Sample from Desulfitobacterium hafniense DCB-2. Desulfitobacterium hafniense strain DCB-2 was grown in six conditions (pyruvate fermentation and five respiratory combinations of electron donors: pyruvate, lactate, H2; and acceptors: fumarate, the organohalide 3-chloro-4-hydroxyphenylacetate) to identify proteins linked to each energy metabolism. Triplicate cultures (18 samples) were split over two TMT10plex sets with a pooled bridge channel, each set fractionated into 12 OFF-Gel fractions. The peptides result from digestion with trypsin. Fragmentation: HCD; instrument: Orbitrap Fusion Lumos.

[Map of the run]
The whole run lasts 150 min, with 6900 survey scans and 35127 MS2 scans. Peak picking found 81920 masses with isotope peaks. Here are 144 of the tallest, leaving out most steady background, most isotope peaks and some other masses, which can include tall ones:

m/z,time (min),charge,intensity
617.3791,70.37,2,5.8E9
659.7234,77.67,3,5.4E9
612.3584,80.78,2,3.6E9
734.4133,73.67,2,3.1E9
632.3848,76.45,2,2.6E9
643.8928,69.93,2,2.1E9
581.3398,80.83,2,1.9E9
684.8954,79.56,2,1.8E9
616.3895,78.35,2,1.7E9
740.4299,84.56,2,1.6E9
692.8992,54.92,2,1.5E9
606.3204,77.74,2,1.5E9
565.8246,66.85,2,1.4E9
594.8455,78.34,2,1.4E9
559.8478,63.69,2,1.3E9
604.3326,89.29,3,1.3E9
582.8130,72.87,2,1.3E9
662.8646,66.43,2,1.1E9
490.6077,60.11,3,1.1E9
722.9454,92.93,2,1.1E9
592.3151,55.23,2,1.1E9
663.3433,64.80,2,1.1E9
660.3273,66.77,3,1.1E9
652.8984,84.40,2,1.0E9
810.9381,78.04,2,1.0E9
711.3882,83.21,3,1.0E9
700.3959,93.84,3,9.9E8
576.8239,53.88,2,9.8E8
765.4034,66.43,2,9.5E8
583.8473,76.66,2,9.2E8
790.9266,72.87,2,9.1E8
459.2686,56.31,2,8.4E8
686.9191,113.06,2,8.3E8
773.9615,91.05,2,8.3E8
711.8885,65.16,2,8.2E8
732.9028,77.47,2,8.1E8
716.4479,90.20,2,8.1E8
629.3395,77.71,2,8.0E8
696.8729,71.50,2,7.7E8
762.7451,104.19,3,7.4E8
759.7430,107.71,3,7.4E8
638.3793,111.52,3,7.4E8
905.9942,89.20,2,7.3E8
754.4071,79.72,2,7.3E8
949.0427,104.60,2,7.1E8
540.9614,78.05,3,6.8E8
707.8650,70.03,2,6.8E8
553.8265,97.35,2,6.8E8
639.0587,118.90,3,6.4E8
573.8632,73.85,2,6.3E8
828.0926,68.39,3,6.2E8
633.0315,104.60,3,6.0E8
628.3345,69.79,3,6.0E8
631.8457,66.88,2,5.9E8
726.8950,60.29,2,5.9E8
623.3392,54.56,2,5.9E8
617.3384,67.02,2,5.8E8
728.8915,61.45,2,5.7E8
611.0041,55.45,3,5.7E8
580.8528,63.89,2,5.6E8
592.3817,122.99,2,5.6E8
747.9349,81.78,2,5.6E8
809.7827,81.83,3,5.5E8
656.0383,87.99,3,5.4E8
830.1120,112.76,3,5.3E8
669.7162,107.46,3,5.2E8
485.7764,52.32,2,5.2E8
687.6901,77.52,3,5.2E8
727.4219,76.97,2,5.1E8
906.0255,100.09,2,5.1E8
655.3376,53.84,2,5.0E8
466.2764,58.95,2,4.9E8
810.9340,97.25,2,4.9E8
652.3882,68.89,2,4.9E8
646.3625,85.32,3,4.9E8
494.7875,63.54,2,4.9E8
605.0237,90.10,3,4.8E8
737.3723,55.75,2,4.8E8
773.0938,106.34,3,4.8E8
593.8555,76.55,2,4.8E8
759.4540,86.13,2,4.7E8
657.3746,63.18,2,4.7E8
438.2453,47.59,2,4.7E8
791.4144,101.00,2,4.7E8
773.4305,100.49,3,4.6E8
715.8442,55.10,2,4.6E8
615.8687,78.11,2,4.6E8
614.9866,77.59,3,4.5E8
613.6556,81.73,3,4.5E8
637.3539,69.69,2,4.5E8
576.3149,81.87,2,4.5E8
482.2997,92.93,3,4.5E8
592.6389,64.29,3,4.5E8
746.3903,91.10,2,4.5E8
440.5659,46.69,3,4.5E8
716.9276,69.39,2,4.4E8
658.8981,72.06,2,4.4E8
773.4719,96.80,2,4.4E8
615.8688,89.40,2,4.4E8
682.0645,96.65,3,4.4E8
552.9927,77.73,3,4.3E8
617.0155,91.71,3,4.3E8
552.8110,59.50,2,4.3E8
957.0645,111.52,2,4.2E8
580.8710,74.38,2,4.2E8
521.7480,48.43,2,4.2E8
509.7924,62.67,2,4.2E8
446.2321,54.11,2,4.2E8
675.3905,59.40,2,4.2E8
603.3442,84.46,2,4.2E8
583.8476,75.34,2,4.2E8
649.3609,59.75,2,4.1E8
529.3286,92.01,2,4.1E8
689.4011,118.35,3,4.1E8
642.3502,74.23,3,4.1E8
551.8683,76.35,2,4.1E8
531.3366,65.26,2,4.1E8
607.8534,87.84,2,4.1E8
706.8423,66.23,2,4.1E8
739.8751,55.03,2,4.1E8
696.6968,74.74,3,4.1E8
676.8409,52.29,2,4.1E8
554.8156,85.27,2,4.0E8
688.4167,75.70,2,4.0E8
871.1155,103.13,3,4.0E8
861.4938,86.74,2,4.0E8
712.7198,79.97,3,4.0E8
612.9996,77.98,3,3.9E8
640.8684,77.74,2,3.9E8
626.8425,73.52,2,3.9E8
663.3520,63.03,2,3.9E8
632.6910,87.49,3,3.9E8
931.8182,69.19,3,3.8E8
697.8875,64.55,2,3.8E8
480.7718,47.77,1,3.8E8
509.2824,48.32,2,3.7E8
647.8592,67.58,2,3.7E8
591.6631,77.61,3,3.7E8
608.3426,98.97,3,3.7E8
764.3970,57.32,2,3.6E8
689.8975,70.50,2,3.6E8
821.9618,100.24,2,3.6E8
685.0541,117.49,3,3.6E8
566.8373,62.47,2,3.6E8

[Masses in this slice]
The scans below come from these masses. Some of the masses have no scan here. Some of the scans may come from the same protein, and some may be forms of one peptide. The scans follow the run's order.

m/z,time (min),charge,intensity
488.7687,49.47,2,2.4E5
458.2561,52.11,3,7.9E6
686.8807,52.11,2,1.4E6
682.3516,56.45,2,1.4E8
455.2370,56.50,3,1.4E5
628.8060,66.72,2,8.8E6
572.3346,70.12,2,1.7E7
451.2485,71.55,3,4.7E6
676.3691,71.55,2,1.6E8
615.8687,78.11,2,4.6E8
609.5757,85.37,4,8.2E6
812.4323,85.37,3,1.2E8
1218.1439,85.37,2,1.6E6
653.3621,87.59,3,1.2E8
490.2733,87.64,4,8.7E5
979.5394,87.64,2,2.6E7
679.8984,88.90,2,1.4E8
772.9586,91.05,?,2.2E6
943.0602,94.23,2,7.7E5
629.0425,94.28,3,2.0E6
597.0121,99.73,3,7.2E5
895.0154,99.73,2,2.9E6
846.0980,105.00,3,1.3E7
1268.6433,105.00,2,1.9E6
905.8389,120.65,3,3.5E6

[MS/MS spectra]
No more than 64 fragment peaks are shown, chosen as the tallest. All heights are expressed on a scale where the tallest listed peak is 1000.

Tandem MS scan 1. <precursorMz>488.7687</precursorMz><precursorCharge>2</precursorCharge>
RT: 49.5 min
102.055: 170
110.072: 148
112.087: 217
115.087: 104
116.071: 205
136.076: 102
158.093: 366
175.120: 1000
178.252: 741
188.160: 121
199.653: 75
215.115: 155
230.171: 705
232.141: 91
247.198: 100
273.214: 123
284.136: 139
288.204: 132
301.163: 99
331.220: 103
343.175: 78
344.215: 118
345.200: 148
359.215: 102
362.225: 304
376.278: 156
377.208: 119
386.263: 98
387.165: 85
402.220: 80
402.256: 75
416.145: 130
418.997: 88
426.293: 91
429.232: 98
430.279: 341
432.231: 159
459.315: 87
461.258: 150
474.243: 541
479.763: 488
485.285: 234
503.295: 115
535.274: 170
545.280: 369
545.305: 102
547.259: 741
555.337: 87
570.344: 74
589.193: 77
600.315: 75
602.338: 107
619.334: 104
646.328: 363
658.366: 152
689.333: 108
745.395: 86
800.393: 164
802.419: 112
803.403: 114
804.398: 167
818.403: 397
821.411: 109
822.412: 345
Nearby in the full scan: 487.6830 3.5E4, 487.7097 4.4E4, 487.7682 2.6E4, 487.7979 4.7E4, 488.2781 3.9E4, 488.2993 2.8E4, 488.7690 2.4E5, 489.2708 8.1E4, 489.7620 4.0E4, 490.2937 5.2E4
Assignments: 175.120 [y1] | 232.141 [y2] | 430.279 [y4] | 545.305 [y5] | 432.231 [b2] | 547.259 [b3] | 646.328 [b4] | 745.395 [b5] | 802.419 [b6] | 158.093 [y1-NH3] | 215.115 [y2-NH3] | 479.763 [prec-H2O^2] | 112.087 [Imm-R-NH3] | 230.171 [cleaved tag]
Plausible peptides:
  [TMT6plex]-SDDVVGR [95%]
Protein: DNA-directed RNA polymerase subunit beta (rpoB, B8G1V8)

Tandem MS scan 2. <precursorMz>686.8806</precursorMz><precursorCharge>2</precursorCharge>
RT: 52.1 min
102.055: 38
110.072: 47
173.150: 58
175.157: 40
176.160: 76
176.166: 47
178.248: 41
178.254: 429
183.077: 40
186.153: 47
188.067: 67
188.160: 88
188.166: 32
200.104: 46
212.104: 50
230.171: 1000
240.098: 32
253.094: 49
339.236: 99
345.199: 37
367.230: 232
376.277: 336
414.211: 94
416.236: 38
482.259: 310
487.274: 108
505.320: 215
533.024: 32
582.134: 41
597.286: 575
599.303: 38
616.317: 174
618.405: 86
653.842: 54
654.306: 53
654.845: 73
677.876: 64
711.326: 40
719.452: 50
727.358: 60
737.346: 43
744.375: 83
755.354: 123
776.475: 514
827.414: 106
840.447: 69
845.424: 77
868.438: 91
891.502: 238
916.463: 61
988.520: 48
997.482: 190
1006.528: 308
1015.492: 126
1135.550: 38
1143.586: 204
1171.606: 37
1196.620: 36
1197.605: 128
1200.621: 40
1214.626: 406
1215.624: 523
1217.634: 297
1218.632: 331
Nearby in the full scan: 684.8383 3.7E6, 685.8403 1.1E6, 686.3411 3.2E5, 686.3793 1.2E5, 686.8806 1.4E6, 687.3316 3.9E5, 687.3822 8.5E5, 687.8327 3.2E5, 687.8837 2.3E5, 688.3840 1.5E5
Assignments: 376.277 [y1] | 505.320 [y2] | 618.405 [y3] | 719.452 [y4] | 776.475 [y5] | 891.502 [y6] | 1006.528 [y7] | 367.230 [b1] | 482.259 [b2] | 597.286 [b3] | 654.306 [b4] | 755.354 [b5] | 868.438 [b6] | 997.482 [b7] | 988.520 [y7-H2O] | 737.346 [b5-H2O] | 339.236 [a1] | 727.358 [a5] | 840.447 [a6] | 677.876 [prec-H2O^2] | 102.055 [Imm-E] | 110.072 [Imm-H] | 230.171 [cleaved tag]
Plausible peptides:
  [TMT6plex]-HDDGTLEK[TMT6plex] [99%]
Protein: DNA-directed RNA polymerase subunit beta (rpoB, B8G1V8)

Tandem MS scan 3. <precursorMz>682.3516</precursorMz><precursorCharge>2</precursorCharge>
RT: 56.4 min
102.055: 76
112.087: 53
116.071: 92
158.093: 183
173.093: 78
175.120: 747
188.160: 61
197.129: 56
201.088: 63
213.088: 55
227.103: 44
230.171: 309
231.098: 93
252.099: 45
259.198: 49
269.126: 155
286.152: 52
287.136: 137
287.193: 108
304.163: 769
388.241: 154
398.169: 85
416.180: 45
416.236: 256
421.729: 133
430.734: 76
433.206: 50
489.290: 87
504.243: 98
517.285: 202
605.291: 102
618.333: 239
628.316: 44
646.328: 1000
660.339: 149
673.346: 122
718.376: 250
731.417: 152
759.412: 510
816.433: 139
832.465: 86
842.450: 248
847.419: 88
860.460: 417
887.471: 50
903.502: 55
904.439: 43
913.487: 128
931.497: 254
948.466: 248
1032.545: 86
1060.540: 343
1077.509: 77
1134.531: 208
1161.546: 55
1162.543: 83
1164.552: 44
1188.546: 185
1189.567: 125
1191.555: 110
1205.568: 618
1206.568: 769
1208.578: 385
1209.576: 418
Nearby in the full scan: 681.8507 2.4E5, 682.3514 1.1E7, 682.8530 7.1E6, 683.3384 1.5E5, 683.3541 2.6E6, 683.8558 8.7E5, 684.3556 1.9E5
Assignments: 175.120 [y1] | 304.163 [y2] | 433.206 [y3] | 504.243 [y4] | 605.291 [y5] | 718.376 [y6] | 847.419 [y7] | 948.466 [y8] | 1077.509 [y9] | 287.193 [b1] | 416.236 [b2] | 517.285 [b3] | 646.328 [b4] | 759.412 [b5] | 860.460 [b6] | 931.497 [b7] | 1060.540 [b8] | 158.093 [y1-NH3] | 286.152 [y2-H2O] | 287.136 [y2-NH3] | 416.180 [y3-NH3] | 628.316 [b4-H2O] | 842.450 [b6-H2O] | 913.487 [b7-H2O] | 259.198 [a1] | 388.241 [a2] | 489.290 [a3] | 618.333 [a4] | 731.417 [a5] | 832.465 [a6] | 903.502 [a7] | 1032.545 [a8] | 673.346 [prec-H2O^2] | 173.093 [internal TA] | 201.088 [internal AE] | 213.088 [internal ET-H2O] | 231.098 [internal ET] | 102.055 [Imm-E] | 112.087 [Imm-R-NH3] | 230.171 [cleaved tag]
Plausible peptides:
  [TMT6plex]-GETELTAEER [99%]
Protein: DNA-directed RNA polymerase subunit beta (rpoB, B8G1V8)

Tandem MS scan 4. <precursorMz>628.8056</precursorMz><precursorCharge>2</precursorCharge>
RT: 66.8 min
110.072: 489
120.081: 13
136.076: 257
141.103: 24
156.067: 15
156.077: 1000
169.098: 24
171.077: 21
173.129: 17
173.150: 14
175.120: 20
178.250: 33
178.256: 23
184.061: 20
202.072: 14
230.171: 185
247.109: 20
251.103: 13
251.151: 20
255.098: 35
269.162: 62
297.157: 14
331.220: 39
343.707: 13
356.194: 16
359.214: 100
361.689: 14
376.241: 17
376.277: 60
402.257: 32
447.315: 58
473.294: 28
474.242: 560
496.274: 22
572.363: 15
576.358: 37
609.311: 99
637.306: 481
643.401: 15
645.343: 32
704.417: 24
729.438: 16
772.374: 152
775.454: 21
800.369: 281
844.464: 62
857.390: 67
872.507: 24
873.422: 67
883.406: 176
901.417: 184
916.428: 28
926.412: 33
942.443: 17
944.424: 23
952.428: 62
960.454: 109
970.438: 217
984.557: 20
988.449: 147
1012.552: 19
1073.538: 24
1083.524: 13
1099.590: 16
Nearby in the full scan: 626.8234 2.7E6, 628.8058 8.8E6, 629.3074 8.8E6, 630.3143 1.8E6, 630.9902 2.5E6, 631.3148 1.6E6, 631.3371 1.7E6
Assignments: 156.077 [y1] | 269.162 [y2] | 356.194 [y3] | 359.214 [b1] | 474.242 [b2] | 637.306 [b3] | 800.369 [b4] | 901.417 [b5] | 988.449 [b6] | 251.151 [y2-H2O] | 883.406 [b5-H2O] | 970.438 [b6-H2O] | 1083.524 [b7-H2O] | 331.220 [a1] | 609.311 [a3] | 772.374 [a4] | 873.422 [a5] | 960.454 [a6] | 110.072 [Imm-H] | 136.076 [Imm-Y] | 230.171 [cleaved tag]
Plausible peptides:
  [TMT6plex]-EDYYTSIH [99%]
Protein: DNA-directed RNA polymerase subunit beta (rpoB, B8G1V8)

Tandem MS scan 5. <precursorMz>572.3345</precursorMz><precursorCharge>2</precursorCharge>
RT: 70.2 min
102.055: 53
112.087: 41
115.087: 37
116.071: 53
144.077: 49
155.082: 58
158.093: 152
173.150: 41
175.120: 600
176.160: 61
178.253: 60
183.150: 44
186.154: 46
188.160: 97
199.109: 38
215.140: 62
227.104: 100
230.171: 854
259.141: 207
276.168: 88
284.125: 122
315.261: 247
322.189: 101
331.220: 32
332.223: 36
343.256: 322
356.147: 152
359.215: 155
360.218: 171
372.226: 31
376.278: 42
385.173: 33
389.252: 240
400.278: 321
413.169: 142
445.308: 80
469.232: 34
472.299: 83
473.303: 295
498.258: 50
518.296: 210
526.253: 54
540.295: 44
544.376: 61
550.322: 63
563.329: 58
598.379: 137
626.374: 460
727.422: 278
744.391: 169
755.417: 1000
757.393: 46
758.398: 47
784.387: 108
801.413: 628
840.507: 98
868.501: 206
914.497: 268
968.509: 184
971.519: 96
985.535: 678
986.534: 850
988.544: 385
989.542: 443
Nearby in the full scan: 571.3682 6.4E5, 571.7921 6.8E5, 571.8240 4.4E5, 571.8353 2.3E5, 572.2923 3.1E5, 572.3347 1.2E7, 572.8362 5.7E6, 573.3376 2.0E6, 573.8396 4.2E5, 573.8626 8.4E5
Assignments: 175.120 [y1] | 276.168 [y2] | 389.252 [y3] | 518.296 [y4] | 744.391 [y6] | 801.413 [y7] | 343.256 [b1] | 400.278 [b2] | 626.374 [b4] | 755.417 [b5] | 868.501 [b6] | 158.093 [y1-NH3] | 259.141 [y2-NH3] | 372.226 [y3-NH3] | 784.387 [y7-NH3] | 315.261 [a1] | 598.379 [a4] | 727.422 [a5] | 840.507 [a6] | 563.329 [prec-H2O^2] | 155.082 [internal GP] | 199.109 [internal PE-CO] | 215.140 [internal IT] | 227.104 [internal PE] | 284.125 [internal GPE] | 356.147 [internal PEE] | 413.169 [internal GPEE] | 469.232 [internal PEEI] | 102.055 [Imm-E] | 112.087 [Imm-R-NH3] | 230.171 [cleaved tag]
Plausible peptides:
  [TMT6plex]-LGPEEITR [99%]
Protein: DNA-directed RNA polymerase subunit beta (rpoB, B8G1V8)

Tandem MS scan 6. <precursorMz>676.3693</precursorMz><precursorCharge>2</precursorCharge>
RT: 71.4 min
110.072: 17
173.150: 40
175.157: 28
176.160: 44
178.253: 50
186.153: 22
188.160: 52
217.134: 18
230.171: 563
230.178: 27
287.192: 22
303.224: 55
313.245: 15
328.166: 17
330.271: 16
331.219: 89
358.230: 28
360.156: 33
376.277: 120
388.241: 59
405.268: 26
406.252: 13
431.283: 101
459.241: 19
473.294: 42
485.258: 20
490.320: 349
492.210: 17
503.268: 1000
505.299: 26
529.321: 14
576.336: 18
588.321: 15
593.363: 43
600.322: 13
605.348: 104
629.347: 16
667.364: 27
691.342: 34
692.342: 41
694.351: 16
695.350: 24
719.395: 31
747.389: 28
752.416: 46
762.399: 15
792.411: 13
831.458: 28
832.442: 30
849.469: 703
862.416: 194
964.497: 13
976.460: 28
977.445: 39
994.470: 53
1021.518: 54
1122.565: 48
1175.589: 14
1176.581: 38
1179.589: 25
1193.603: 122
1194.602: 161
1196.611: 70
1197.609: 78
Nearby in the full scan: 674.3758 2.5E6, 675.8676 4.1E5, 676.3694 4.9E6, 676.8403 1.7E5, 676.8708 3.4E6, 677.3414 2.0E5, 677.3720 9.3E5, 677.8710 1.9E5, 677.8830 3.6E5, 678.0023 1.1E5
Assignments: 376.277 [y1] | 490.320 [y2] | 605.348 [y3] | 752.416 [y4] | 849.469 [y5] | 964.497 [y6] | 1021.518 [y7] | 331.219 [b1] | 388.241 [b2] | 503.268 [b3] | 600.322 [b4] | 747.389 [b5] | 862.416 [b6] | 976.460 [b7] | 473.294 [y2-NH3] | 588.321 [y3-NH3] | 831.458 [y5-H2O] | 832.442 [y5-NH3] | 485.258 [b3-H2O] | 303.224 [a1] | 719.395 [a5] | 667.364 [prec-H2O^2] | 360.156 [internal DPF] | 230.171 [cleaved tag]
Plausible peptides:
  [TMT6plex]-TGDPFDNK[TMT6plex] [99%]
Protein: DNA-directed RNA polymerase subunit beta (rpoB, B8G1V8)

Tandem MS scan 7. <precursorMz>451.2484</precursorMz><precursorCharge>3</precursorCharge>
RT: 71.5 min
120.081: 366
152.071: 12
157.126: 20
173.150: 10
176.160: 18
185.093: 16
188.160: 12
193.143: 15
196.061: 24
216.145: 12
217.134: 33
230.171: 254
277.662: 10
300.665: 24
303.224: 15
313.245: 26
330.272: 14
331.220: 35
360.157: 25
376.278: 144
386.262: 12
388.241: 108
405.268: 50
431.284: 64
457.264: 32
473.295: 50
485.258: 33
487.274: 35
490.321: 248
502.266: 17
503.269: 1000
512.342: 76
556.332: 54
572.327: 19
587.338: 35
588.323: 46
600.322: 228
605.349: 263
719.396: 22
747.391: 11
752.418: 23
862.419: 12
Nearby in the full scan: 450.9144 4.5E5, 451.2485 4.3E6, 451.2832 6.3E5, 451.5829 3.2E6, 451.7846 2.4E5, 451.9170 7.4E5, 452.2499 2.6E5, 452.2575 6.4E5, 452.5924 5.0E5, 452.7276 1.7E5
The same neutral mass as scan 6, at another charge and at about the same time. The peaks in common include that scan's b3, b4, b5, b6, y1, y2, y3 and y4.
Assignments: 376.278 [y1] | 490.321 [y2] | 605.349 [y3] | 752.418 [y4] | 331.220 [b1] | 388.241 [b2] | 503.269 [b3] | 600.322 [b4] | 747.391 [b5] | 862.419 [b6] | 473.295 [y2-NH3] | 587.338 [y3-H2O] | 588.323 [y3-NH3] | 485.258 [b3-H2O] | 303.224 [a1] | 572.327 [a4] | 719.396 [a5] | 360.157 [internal DPF] | 120.081 [Imm-F] | 230.171 [cleaved tag]
Plausible peptides:
  [TMT6plex]-TGDPFDNK[TMT6plex] [99%]
Protein: DNA-directed RNA polymerase subunit beta (rpoB, B8G1V8)

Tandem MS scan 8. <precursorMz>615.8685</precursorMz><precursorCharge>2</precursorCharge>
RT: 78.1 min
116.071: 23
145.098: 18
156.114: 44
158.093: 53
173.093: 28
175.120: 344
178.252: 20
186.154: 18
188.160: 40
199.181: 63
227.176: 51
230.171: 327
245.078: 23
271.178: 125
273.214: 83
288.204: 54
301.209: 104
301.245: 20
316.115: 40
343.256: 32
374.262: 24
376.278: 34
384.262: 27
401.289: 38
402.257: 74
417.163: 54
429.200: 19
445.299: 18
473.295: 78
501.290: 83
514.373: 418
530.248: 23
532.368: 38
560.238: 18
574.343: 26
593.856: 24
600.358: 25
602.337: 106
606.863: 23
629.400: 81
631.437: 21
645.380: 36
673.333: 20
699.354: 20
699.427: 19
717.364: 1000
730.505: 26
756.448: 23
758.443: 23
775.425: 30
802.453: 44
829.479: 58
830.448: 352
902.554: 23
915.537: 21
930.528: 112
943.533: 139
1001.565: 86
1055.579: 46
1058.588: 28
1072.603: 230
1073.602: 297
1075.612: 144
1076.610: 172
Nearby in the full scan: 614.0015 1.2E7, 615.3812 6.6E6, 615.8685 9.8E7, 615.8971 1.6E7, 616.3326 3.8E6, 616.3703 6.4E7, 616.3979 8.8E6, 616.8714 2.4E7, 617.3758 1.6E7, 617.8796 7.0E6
Assignments: 175.120 [y1] | 288.204 [y2] | 401.289 [y3] | 514.373 [y4] | 629.400 [y5] | 758.443 [y6] | 829.479 [y7] | 930.528 [y8] | 301.209 [b1] | 402.257 [b2] | 473.295 [b3] | 602.337 [b4] | 717.364 [b5] | 830.448 [b6] | 943.533 [b7] | 158.093 [y1-NH3] | 271.178 [y2-NH3] | 384.262 [y3-NH3] | 699.354 [b5-H2O] | 273.214 [a1] | 374.262 [a2] | 445.299 [a3] | 574.343 [a4] | 802.453 [a6] | 915.537 [a7] | 606.863 [prec-H2O^2] | 145.098 [internal TA-CO] | 173.093 [internal TA] | 199.181 [internal II-CO] | 227.176 [internal II] | 245.078 [internal ED] | 316.115 [internal AED] | 417.163 [internal TAED] | 429.200 [internal AEDI] | 230.171 [cleaved tag]
Plausible peptides:
  [TMT6plex]-ATAEDIIIR [99%]
Protein: DNA-directed RNA polymerase subunit beta (rpoB, B8G1V8)

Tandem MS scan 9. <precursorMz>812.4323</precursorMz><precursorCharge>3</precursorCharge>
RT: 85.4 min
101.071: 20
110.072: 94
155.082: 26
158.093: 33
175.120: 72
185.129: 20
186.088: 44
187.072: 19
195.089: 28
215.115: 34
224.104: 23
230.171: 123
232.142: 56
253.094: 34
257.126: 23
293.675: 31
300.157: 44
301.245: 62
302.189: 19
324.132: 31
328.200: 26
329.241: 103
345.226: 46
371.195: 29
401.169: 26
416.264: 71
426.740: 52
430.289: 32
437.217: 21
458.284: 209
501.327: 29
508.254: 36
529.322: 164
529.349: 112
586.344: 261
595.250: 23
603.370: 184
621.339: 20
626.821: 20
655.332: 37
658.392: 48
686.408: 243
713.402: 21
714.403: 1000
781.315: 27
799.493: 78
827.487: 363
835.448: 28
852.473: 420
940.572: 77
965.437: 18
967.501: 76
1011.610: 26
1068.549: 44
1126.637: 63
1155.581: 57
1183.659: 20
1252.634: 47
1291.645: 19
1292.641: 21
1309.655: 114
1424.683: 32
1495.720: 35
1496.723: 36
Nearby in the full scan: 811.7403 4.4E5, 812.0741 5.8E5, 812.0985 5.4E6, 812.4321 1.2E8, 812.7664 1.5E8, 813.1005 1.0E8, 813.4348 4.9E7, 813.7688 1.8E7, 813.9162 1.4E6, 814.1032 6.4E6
Assignments: 175.120 [y1] | 232.142 [y2] | 345.226 [y3] | 416.264 [y4] | 529.349 [y5] | 658.392 [y6] | 852.473 [y8] | 426.740 [y8^2] | 967.501 [y9] | 1068.549 [y10] | 1155.581 [y11] | 1252.634 [y12] | 626.821 [y12^2] | 1309.655 [y13] | 655.332 [y13^2] | 1424.683 [y14] | 1495.720 [y15] | 329.241 [b1] | 458.284 [b2] | 529.322 [b3] | 586.344 [b4] | 714.403 [b5] | 827.487 [b6] | 940.572 [b7] | 1011.610 [b8] | 1126.637 [b9] | 1183.659 [b10] | 158.093 [y1-NH3] | 215.115 [y2-NH3] | 328.200 [y3-NH3] | 835.448 [y8-NH3] | 1291.645 [y13-H2O] | 1292.641 [y13-NH3] | 301.245 [a1] | 430.289 [a2] | 501.327 [a3] | 686.408 [a5] | 799.493 [a6] | 155.082 [internal GP] | 185.129 [internal IA] | 186.088 [internal GQ] | 187.072 [internal AD] | 195.089 [internal HG] | 253.094 [internal DH] | 257.126 [internal AGQ] | 300.157 [internal IAD] | 324.132 [internal HGE] | 371.195 [internal GELA] | 401.169 [internal PSTD] | 437.217 [internal HGEL] | 595.250 [internal PSTDHG] | 101.071 [Imm-Q] | 110.072 [Imm-H] | 230.171 [cleaved tag] | 1496.723 [y15 13C]
Plausible peptides:
  [TMT6plex]-VEAGQIIADGPSTDHGELALGR [99%]
Protein: DNA-directed RNA polymerase subunit beta (rpoB, B8G1V8)

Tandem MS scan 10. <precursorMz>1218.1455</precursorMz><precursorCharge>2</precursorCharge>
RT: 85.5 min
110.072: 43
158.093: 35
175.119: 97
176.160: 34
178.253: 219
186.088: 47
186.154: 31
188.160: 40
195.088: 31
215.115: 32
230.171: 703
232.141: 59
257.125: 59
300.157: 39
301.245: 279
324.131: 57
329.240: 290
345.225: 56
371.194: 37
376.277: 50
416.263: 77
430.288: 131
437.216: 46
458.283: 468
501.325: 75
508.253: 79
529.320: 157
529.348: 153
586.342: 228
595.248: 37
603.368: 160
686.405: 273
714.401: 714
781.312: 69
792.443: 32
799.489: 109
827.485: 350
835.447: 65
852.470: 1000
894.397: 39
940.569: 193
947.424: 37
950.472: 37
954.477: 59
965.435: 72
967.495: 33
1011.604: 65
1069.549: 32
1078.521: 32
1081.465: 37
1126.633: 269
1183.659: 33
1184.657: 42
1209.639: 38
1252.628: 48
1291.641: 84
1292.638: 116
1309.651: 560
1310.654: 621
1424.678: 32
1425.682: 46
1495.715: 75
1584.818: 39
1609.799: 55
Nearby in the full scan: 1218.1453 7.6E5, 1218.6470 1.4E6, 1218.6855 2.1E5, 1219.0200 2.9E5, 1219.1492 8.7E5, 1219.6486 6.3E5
The same neutral mass as scan 9, in a different charge state and at about the same time. Recurring here: scan 9's y4, y5, y8, y9, y12, y13, y14 and y15.
Assignments: 175.119 [y1] | 232.141 [y2] | 345.225 [y3] | 416.263 [y4] | 529.348 [y5] | 852.470 [y8] | 967.495 [y9] | 1252.628 [y12] | 1309.651 [y13] | 1424.678 [y14] | 1495.715 [y15] | 329.240 [b1] | 458.283 [b2] | 529.320 [b3] | 586.342 [b4] | 714.401 [b5] | 827.485 [b6] | 940.569 [b7] | 1011.604 [b8] | 1126.633 [b9] | 1183.659 [b10] | 158.093 [y1-NH3] | 215.115 [y2-NH3] | 835.447 [y8-NH3] | 950.472 [y9-NH3] | 1291.641 [y13-H2O] | 301.245 [a1] | 430.288 [a2] | 501.325 [a3] | 686.405 [a5] | 799.489 [a6] | 1209.639 [prec-NH3^2] | 186.088 [internal GQ] | 195.088 [internal HG] | 257.125 [internal AGQ] | 300.157 [internal IAD] | 324.131 [internal HGE] | 371.194 [internal GELA] | 437.216 [internal HGEL] | 595.248 [internal PSTDHG] | 110.072 [Imm-H] | 230.171 [cleaved tag] | 1184.657 [b10 13C] | 1292.638 [y13-H2O 13C] | 1310.654 [y13 13C] | 1425.682 [y14 13C]
Plausible peptides:
  [TMT6plex]-VEAGQIIADGPSTDHGELALGR [99%]
Protein: DNA-directed RNA polymerase subunit beta (rpoB, B8G1V8)

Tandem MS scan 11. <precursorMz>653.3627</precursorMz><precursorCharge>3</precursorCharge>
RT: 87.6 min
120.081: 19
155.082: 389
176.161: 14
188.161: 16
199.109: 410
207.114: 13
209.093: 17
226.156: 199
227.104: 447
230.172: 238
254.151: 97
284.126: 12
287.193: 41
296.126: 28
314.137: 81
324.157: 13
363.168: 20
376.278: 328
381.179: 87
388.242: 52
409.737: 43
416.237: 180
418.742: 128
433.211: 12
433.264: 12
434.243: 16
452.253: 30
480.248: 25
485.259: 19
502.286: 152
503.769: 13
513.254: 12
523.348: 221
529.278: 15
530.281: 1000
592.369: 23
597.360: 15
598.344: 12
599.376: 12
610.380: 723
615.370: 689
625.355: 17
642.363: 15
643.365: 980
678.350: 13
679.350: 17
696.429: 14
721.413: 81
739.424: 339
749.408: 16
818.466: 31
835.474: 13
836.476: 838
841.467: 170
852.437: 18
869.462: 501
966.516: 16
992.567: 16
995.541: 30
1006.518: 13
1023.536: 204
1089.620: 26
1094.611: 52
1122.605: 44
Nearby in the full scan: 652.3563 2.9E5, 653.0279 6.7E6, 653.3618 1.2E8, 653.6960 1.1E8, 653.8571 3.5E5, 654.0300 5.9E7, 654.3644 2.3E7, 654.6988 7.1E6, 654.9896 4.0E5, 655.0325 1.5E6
Assignments: 376.278 [y1] | 523.348 [y2] | 610.380 [y3] | 739.424 [y4] | 836.476 [y5] | 418.742 [y5^2] | 992.567 [y7] | 1089.620 [y8] | 287.193 [b1] | 416.237 [b2] | 530.281 [b3] | 643.365 [b4] | 869.462 [b6] | 966.516 [b7] | 1023.536 [b8] | 1122.605 [b9] | 592.369 [y3-H2O] | 721.413 [y4-H2O] | 818.466 [y5-H2O] | 409.737 [y5-H2O^2] | 513.254 [b3-NH3] | 625.355 [b4-H2O] | 852.437 [b6-NH3] | 1006.518 [b8-NH3] | 388.242 [a2] | 502.286 [a3] | 615.370 [a4] | 841.467 [a6] | 995.541 [a8] | 1094.611 [a9] | 155.082 [internal PG] | 199.109 [internal PE-CO] | 209.093 [internal PE-H2O] | 227.104 [internal PE] | 254.151 [internal PGV] | 284.126 [internal EPG] | 296.126 [internal PES-H2O] | 314.137 [internal PES] | 324.157 [internal PEP] | 381.179 [internal PEPG] | 480.248 [internal PEPGV] | 120.081 [Imm-F] | 230.172 [cleaved tag]
Plausible peptides:
  [TMT6plex]-GENIPEPGVPESFK[TMT6plex] [99%]
Protein: DNA-directed RNA polymerase subunit beta (rpoB, B8G1V8)

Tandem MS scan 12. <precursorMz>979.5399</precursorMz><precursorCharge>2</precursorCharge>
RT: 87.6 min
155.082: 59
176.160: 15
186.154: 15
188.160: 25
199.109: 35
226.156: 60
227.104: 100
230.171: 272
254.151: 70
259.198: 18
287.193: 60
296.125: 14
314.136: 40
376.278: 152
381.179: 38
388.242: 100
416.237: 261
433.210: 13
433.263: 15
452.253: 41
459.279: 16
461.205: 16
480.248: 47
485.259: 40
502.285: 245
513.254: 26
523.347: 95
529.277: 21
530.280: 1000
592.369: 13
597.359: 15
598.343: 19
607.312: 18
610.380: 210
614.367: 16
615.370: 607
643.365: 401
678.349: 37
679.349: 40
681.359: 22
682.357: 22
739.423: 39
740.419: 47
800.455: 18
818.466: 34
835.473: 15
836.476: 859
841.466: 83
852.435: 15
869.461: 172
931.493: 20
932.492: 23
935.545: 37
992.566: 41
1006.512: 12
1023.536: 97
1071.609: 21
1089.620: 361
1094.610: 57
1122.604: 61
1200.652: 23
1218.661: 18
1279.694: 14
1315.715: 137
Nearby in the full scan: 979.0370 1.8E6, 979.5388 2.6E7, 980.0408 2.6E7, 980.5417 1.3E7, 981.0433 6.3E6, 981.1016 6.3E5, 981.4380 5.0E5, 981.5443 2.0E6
The same neutral mass as scan 11, at another charge and at about the same time. Recurring here: that scan's b9, y1, y2, y3, y4, y5, y7 and y8.
Assignments: 376.278 [y1] | 523.347 [y2] | 610.380 [y3] | 739.423 [y4] | 836.476 [y5] | 935.545 [y6] | 992.566 [y7] | 1089.620 [y8] | 1218.661 [y9] | 1315.715 [y10] | 287.193 [b1] | 416.237 [b2] | 530.280 [b3] | 643.365 [b4] | 740.419 [b5] | 869.461 [b6] | 1023.536 [b8] | 1122.604 [b9] | 592.369 [y3-H2O] | 818.466 [y5-H2O] | 1071.609 [y8-H2O] | 1200.652 [y9-H2O] | 513.254 [b3-NH3] | 852.435 [b6-NH3] | 1006.512 [b8-NH3] | 259.198 [a1] | 388.242 [a2] | 502.285 [a3] | 615.370 [a4] | 841.466 [a6] | 1094.610 [a9] | 155.082 [internal PG] | 199.109 [internal PE-CO] | 227.104 [internal PE] | 254.151 [internal PGV] | 296.125 [internal PES-H2O] | 314.136 [internal PES] | 381.179 [internal PEPG] | 461.205 [internal PESF] | 480.248 [internal PEPGV] | 230.171 [cleaved tag]
Plausible peptides:
  [TMT6plex]-GENIPEPGVPESFK[TMT6plex] [99%]
Protein: DNA-directed RNA polymerase subunit beta (rpoB, B8G1V8)

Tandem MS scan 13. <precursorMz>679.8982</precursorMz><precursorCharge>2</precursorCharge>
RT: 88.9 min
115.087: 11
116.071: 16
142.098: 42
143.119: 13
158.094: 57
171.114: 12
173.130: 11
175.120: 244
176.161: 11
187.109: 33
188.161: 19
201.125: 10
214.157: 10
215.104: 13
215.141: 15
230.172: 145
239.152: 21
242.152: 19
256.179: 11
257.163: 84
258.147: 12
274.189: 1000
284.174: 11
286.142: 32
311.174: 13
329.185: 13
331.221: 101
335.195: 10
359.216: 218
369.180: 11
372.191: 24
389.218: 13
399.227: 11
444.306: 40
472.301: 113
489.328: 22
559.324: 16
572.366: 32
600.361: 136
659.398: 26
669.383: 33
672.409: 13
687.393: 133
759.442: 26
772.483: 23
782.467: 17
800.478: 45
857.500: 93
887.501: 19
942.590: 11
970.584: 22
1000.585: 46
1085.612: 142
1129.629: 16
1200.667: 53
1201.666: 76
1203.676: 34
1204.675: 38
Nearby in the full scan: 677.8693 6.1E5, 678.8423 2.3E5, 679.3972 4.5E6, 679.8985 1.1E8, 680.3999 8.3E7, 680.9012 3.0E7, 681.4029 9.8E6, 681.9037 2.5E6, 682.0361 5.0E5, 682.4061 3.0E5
Assignments: 175.120 [y1] | 274.189 [y2] | 389.218 [y3] | 559.324 [y5] | 672.409 [y6] | 759.442 [y7] | 887.501 [y8] | 1000.585 [y9] | 359.216 [b1] | 472.301 [b2] | 600.361 [b3] | 687.393 [b4] | 800.478 [b5] | 857.500 [b6] | 970.584 [b7] | 1085.612 [b8] | 158.094 [y1-NH3] | 256.179 [y2-H2O] | 257.163 [y2-NH3] | 372.191 [y3-NH3] | 669.383 [b4-H2O] | 782.467 [b5-H2O] | 331.221 [a1] | 444.306 [a2] | 572.366 [a3] | 659.398 [a4] | 772.483 [a5] | 942.590 [a7] | 143.119 [internal LG-CO] | 171.114 [internal LG] | 173.130 [internal SL-CO] | 187.109 [internal DV-CO] | 201.125 [internal SL] | 214.157 [internal LQ-CO] | 215.104 [internal DV] | 242.152 [internal LQ] | 258.147 [internal SLG] | 286.142 [internal GLD] | 311.174 [internal LQS-H2O] | 329.185 [internal LQS] | 399.227 [internal LGLD] | 230.172 [cleaved tag]
Plausible peptides:
  [TMT6plex]-ELQSLGLDVR [99%]
Protein: DNA-directed RNA polymerase subunit beta (rpoB, B8G1V8)

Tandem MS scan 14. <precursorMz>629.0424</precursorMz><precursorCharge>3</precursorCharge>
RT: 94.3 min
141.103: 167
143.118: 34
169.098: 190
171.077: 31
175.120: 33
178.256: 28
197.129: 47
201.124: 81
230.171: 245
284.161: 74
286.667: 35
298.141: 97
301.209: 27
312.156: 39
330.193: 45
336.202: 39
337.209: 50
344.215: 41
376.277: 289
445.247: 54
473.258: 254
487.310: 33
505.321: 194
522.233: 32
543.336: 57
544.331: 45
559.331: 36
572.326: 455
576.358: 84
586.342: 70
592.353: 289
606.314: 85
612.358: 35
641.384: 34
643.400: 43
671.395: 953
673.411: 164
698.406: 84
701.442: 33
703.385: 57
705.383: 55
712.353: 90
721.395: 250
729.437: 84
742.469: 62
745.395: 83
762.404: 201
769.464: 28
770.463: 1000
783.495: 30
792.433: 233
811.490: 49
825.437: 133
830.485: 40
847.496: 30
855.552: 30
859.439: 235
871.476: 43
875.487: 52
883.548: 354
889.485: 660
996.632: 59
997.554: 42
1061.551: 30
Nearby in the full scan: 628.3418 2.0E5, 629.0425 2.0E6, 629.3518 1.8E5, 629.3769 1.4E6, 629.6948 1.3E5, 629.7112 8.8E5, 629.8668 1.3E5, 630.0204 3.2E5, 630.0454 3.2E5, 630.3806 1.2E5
Assignments: 376.277 [y1] | 505.321 [y2] | 592.353 [y3] | 721.395 [y4] | 792.433 [y5] | 889.485 [y6] | 445.247 [y6^2] | 344.215 [b1] | 473.258 [b2] | 572.326 [b3] | 671.395 [b4] | 770.463 [b5] | 883.548 [b6] | 996.632 [b7] | 487.310 [y2-H2O] | 703.385 [y4-H2O] | 871.476 [y6-H2O] | 544.331 [a3] | 643.400 [a4] | 742.469 [a5] | 855.552 [a6] | 141.103 [internal PA-CO] | 169.098 [internal PA] | 298.141 [internal PAE] | 230.171 [cleaved tag]
Plausible peptides:
  [TMT6plex]-NEVVVILPAESEK[TMT6plex] [99%]
Protein: Transcriptional regulator, CdaR (Dhaf_2347, B8FTE4)

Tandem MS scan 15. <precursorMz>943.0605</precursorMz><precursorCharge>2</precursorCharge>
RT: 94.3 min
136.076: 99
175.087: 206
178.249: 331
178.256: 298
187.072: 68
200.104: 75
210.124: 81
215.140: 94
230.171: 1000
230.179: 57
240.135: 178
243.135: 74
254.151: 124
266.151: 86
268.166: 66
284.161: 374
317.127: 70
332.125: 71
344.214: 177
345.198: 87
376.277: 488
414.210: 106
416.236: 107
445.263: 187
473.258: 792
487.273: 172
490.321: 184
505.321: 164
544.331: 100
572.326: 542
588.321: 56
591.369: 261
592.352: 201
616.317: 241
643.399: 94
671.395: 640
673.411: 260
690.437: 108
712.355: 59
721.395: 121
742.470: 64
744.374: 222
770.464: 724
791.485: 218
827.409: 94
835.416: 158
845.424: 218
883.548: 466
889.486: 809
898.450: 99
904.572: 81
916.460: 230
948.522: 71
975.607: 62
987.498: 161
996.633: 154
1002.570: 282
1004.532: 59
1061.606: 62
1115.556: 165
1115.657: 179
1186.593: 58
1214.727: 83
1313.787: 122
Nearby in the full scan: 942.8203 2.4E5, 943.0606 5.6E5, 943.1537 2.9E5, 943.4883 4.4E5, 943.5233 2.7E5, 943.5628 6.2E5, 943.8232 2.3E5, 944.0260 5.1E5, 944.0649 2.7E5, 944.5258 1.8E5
The same neutral mass as scan 14, at another charge and at about the same time. Shared peaks include that scan's b5, b6, b7, y1, y2, y3, y4 and y6.
Assignments: 376.277 [y1] | 505.321 [y2] | 592.352 [y3] | 721.395 [y4] | 889.486 [y6] | 1002.570 [y7] | 1115.657 [y8] | 1214.727 [y9] | 1313.787 [y10] | 344.214 [b1] | 473.258 [b2] | 572.326 [b3] | 671.395 [b4] | 770.464 [b5] | 883.548 [b6] | 996.633 [b7] | 445.263 [a2] | 544.331 [a3] | 643.399 [a4] | 742.470 [a5] | 230.171 [cleaved tag]
Plausible peptides:
  [TMT6plex]-NEVVVILPAESEK[TMT6plex] [99%]
Protein: Transcriptional regulator, CdaR (Dhaf_2347, B8FTE4)

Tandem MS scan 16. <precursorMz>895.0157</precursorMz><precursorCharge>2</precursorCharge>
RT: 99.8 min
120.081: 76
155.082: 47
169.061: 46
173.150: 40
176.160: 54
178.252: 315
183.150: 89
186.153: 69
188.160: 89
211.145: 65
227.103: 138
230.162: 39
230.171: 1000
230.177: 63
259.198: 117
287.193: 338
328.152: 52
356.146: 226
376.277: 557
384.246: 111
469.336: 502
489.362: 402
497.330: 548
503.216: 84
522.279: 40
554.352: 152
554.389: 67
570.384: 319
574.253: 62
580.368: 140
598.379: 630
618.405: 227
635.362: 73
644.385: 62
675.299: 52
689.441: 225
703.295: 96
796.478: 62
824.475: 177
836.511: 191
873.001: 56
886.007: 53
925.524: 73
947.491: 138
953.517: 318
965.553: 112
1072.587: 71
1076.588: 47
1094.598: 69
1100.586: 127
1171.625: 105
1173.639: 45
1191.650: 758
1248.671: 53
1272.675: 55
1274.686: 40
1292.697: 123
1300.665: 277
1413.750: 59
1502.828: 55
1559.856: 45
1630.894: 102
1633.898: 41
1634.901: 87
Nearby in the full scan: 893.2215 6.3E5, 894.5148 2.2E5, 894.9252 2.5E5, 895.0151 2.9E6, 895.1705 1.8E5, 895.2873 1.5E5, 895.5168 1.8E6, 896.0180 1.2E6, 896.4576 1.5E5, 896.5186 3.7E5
Assignments: 376.277 [y1] | 489.362 [y2] | 618.405 [y3] | 689.441 [y4] | 836.511 [y5] | 965.553 [y6] | 1094.598 [y7] | 1191.650 [y8] | 1292.697 [y9] | 1502.828 [y11] | 287.193 [b1] | 384.246 [b2] | 497.330 [b3] | 598.379 [b4] | 824.475 [b6] | 953.517 [b7] | 1100.586 [b8] | 1171.625 [b9] | 1300.665 [b10] | 1413.750 [b11] | 1076.588 [y7-H2O] | 1173.639 [y8-H2O] | 1274.686 [y9-H2O] | 580.368 [b4-H2O] | 259.198 [a1] | 469.336 [a3] | 570.384 [a4] | 796.478 [a6] | 925.524 [a7] | 1072.587 [a8] | 1272.675 [a10] | 886.007 [prec-H2O^2] | 183.150 [internal PL-CO] | 211.145 [internal PL] | 227.103 [internal PE] | 328.152 [internal TPE] | 356.146 [internal PEE] | 503.216 [internal PEEF] | 574.253 [internal PEEFA] | 703.295 [internal PEEFAE] | 120.081 [Imm-F] | 230.171 [cleaved tag]
Plausible peptides:
  [TMT6plex]-GPLTPEEFAEIK[TMT6plex] [99%]
Protein: Metal dependent phosphohydrolase (Dhaf_3336, B8G2K4)

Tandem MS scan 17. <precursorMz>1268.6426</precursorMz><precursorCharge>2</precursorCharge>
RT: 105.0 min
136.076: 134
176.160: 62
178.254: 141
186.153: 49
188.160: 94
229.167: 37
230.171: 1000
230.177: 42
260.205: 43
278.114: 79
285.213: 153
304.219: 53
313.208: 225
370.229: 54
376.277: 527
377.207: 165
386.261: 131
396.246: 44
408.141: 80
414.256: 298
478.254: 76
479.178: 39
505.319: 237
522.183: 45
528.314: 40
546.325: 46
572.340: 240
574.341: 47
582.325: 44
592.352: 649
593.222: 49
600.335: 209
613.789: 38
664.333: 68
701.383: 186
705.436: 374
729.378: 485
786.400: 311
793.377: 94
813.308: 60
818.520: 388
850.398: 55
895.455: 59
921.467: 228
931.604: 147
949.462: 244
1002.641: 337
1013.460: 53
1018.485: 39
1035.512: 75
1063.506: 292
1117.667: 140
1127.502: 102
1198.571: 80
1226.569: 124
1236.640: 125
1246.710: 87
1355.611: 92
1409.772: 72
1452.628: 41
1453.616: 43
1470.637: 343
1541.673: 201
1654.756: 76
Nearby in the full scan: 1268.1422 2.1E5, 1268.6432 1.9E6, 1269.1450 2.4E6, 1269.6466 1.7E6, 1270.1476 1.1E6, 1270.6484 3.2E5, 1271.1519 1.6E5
Assignments: 376.277 [y1] | 505.319 [y2] | 592.352 [y3] | 705.436 [y4] | 818.520 [y5] | 931.604 [y6] | 1002.641 [y7] | 1117.667 [y8] | 1246.710 [y9] | 1409.772 [y10] | 377.207 [b1] | 478.254 [b2] | 664.333 [b3] | 793.377 [b4] | 850.398 [b5] | 1013.460 [b6] | 1127.502 [b7] | 574.341 [y3-H2O] | 414.256 [b2-CH4SO] | 600.335 [b3-CH4SO] | 729.378 [b4-CH4SO] | 786.400 [b5-CH4SO] | 949.462 [b6-CH4SO] | 1063.506 [b7-CH4SO] | 1226.569 [b8-CH4SO] | 1355.611 [b9-CH4SO] | 1470.637 [b10-CH4SO] | 1541.673 [b11-CH4SO] | 1654.756 [b12-CH4SO] | 1236.640 [prec-CH4SO^2] | 408.141 [internal YED] | 479.178 [internal YEDA] | 522.183 [internal NYED] | 136.076 [Imm-Y] | 230.171 [cleaved tag]
Plausible peptides:
  [TMT6plex]-M[Oxidation]TWEGYNYEDAILISEK[TMT6plex] [99%]
Protein: DNA-directed RNA polymerase subunit beta (rpoB, B8G1V8)

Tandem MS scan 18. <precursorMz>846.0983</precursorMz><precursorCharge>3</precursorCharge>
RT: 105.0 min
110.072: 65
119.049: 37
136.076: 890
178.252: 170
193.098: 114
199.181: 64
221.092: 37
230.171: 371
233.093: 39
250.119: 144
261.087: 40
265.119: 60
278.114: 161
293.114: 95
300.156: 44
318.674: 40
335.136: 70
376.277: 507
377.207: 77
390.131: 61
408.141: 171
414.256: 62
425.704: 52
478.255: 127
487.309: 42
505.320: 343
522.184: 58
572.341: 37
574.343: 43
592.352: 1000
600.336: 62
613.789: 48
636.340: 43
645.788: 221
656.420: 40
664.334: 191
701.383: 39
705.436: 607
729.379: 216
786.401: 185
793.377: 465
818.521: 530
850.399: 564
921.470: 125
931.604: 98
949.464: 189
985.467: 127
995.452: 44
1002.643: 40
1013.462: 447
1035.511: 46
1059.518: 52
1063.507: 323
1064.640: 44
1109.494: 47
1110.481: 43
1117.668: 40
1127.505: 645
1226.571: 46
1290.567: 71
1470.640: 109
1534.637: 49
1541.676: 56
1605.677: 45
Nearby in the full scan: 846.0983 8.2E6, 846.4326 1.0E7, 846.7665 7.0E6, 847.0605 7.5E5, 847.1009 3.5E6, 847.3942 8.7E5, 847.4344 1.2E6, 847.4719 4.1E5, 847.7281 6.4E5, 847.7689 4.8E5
Same neutral mass as scan 17, at another charge and at about the same time. Recurring here: scan 17's y1, y2, y3, y4, y5, y6, y7 and y8.
Assignments: 376.277 [y1] | 505.320 [y2] | 592.352 [y3] | 705.436 [y4] | 818.521 [y5] | 931.604 [y6] | 1002.643 [y7] | 1117.668 [y8] | 377.207 [b1] | 478.255 [b2] | 664.334 [b3] | 793.377 [b4] | 850.399 [b5] | 1013.462 [b6] | 1127.505 [b7] | 1290.567 [b8] | 1534.637 [b10] | 1605.677 [b11] | 487.309 [y2-H2O] | 574.343 [y3-H2O] | 414.256 [b2-CH4SO] | 600.336 [b3-CH4SO] | 729.379 [b4-CH4SO] | 786.401 [b5-CH4SO] | 949.464 [b6-CH4SO] | 995.452 [b6-H2O] | 1063.507 [b7-CH4SO] | 1109.494 [b7-H2O] | 1110.481 [b7-NH3] | 1226.571 [b8-CH4SO] | 1470.640 [b10-CH4SO] | 1541.676 [b11-CH4SO] | 636.340 [a3] | 985.467 [a6] | 193.098 [internal GY-CO] | 221.092 [internal GY] | 250.119 [internal YN-CO] | 265.119 [internal YE-CO] | 278.114 [internal YN] | 293.114 [internal YE] | 300.156 [internal DAI] | 335.136 [internal GYN] | 390.131 [internal YED-H2O] | 408.141 [internal YED] | 522.184 [internal NYED] | 136.076 [Imm-Y] | 230.171 [cleaved tag]
Plausible peptides:
  [TMT6plex]-M[Oxidation]TWEGYNYEDAILISEK[TMT6plex] [99%]
Protein: DNA-directed RNA polymerase subunit beta (rpoB, B8G1V8)

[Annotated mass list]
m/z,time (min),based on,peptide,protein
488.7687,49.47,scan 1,[TMT6plex]-SDDVVGR,rpoB
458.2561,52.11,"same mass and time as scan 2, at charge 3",[TMT6plex]-HDDGTLEK[TMT6plex],rpoB
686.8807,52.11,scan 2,[TMT6plex]-HDDGTLEK[TMT6plex],rpoB
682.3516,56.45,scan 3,[TMT6plex]-GETELTAEER,rpoB
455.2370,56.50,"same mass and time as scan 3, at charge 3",[TMT6plex]-GETELTAEER,rpoB
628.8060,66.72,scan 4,[TMT6plex]-EDYYTSIH,rpoB
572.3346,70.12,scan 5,[TMT6plex]-LGPEEITR,rpoB
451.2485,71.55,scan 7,[TMT6plex]-TGDPFDNK[TMT6plex],rpoB
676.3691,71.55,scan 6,[TMT6plex]-TGDPFDNK[TMT6plex],rpoB
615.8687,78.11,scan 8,[TMT6plex]-ATAEDIIIR,rpoB
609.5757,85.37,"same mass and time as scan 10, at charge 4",[TMT6plex]-VEAGQIIADGPSTDHGELALGR,rpoB
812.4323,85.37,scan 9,[TMT6plex]-VEAGQIIADGPSTDHGELALGR,rpoB
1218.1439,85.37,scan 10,[TMT6plex]-VEAGQIIADGPSTDHGELALGR,rpoB
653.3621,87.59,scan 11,[TMT6plex]-GENIPEPGVPESFK[TMT6plex],rpoB
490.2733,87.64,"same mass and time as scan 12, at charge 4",[TMT6plex]-GENIPEPGVPESFK[TMT6plex],rpoB
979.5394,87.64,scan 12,[TMT6plex]-GENIPEPGVPESFK[TMT6plex],rpoB
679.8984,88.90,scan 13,[TMT6plex]-ELQSLGLDVR,rpoB
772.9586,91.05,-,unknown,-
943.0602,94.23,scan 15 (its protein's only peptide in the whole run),[TMT6plex]-NEVVVILPAESEK[TMT6plex],"Transcriptional regulator, CdaR (B8FTE4) (rests on one peptide)"
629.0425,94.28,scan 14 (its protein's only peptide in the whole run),[TMT6plex]-NEVVVILPAESEK[TMT6plex],"Transcriptional regulator, CdaR (B8FTE4) (rests on one peptide)"
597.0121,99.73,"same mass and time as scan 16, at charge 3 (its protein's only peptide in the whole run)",[TMT6plex]-GPLTPEEFAEIK[TMT6plex],Metal dependent phosphohydrolase (B8G2K4) (rests on one peptide)
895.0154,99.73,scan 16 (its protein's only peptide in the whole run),[TMT6plex]-GPLTPEEFAEIK[TMT6plex],Metal dependent phosphohydrolase (B8G2K4) (rests on one peptide)
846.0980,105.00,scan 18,[TMT6plex]-M[Oxidation]TWEGYNYEDAILISEK[TMT6plex],rpoB
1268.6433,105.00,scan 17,[TMT6plex]-M[Oxidation]TWEGYNYEDAILISEK[TMT6plex],rpoB
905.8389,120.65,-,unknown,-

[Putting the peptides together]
- Scans 1, 2, 3, 4, 5, 6, 7, 8, 9, 10, 11, 12, 13, 17 and 18: 11 peptides of DNA-directed RNA polymerase subunit beta (rpoB, B8G1V8). These scans cover residues 595-611, 638-659, 666-682, 686-693, 706-713, 752-761, 924-931, 1002-1008, 1018-1031 and 1036-1045 of its 1115 residues.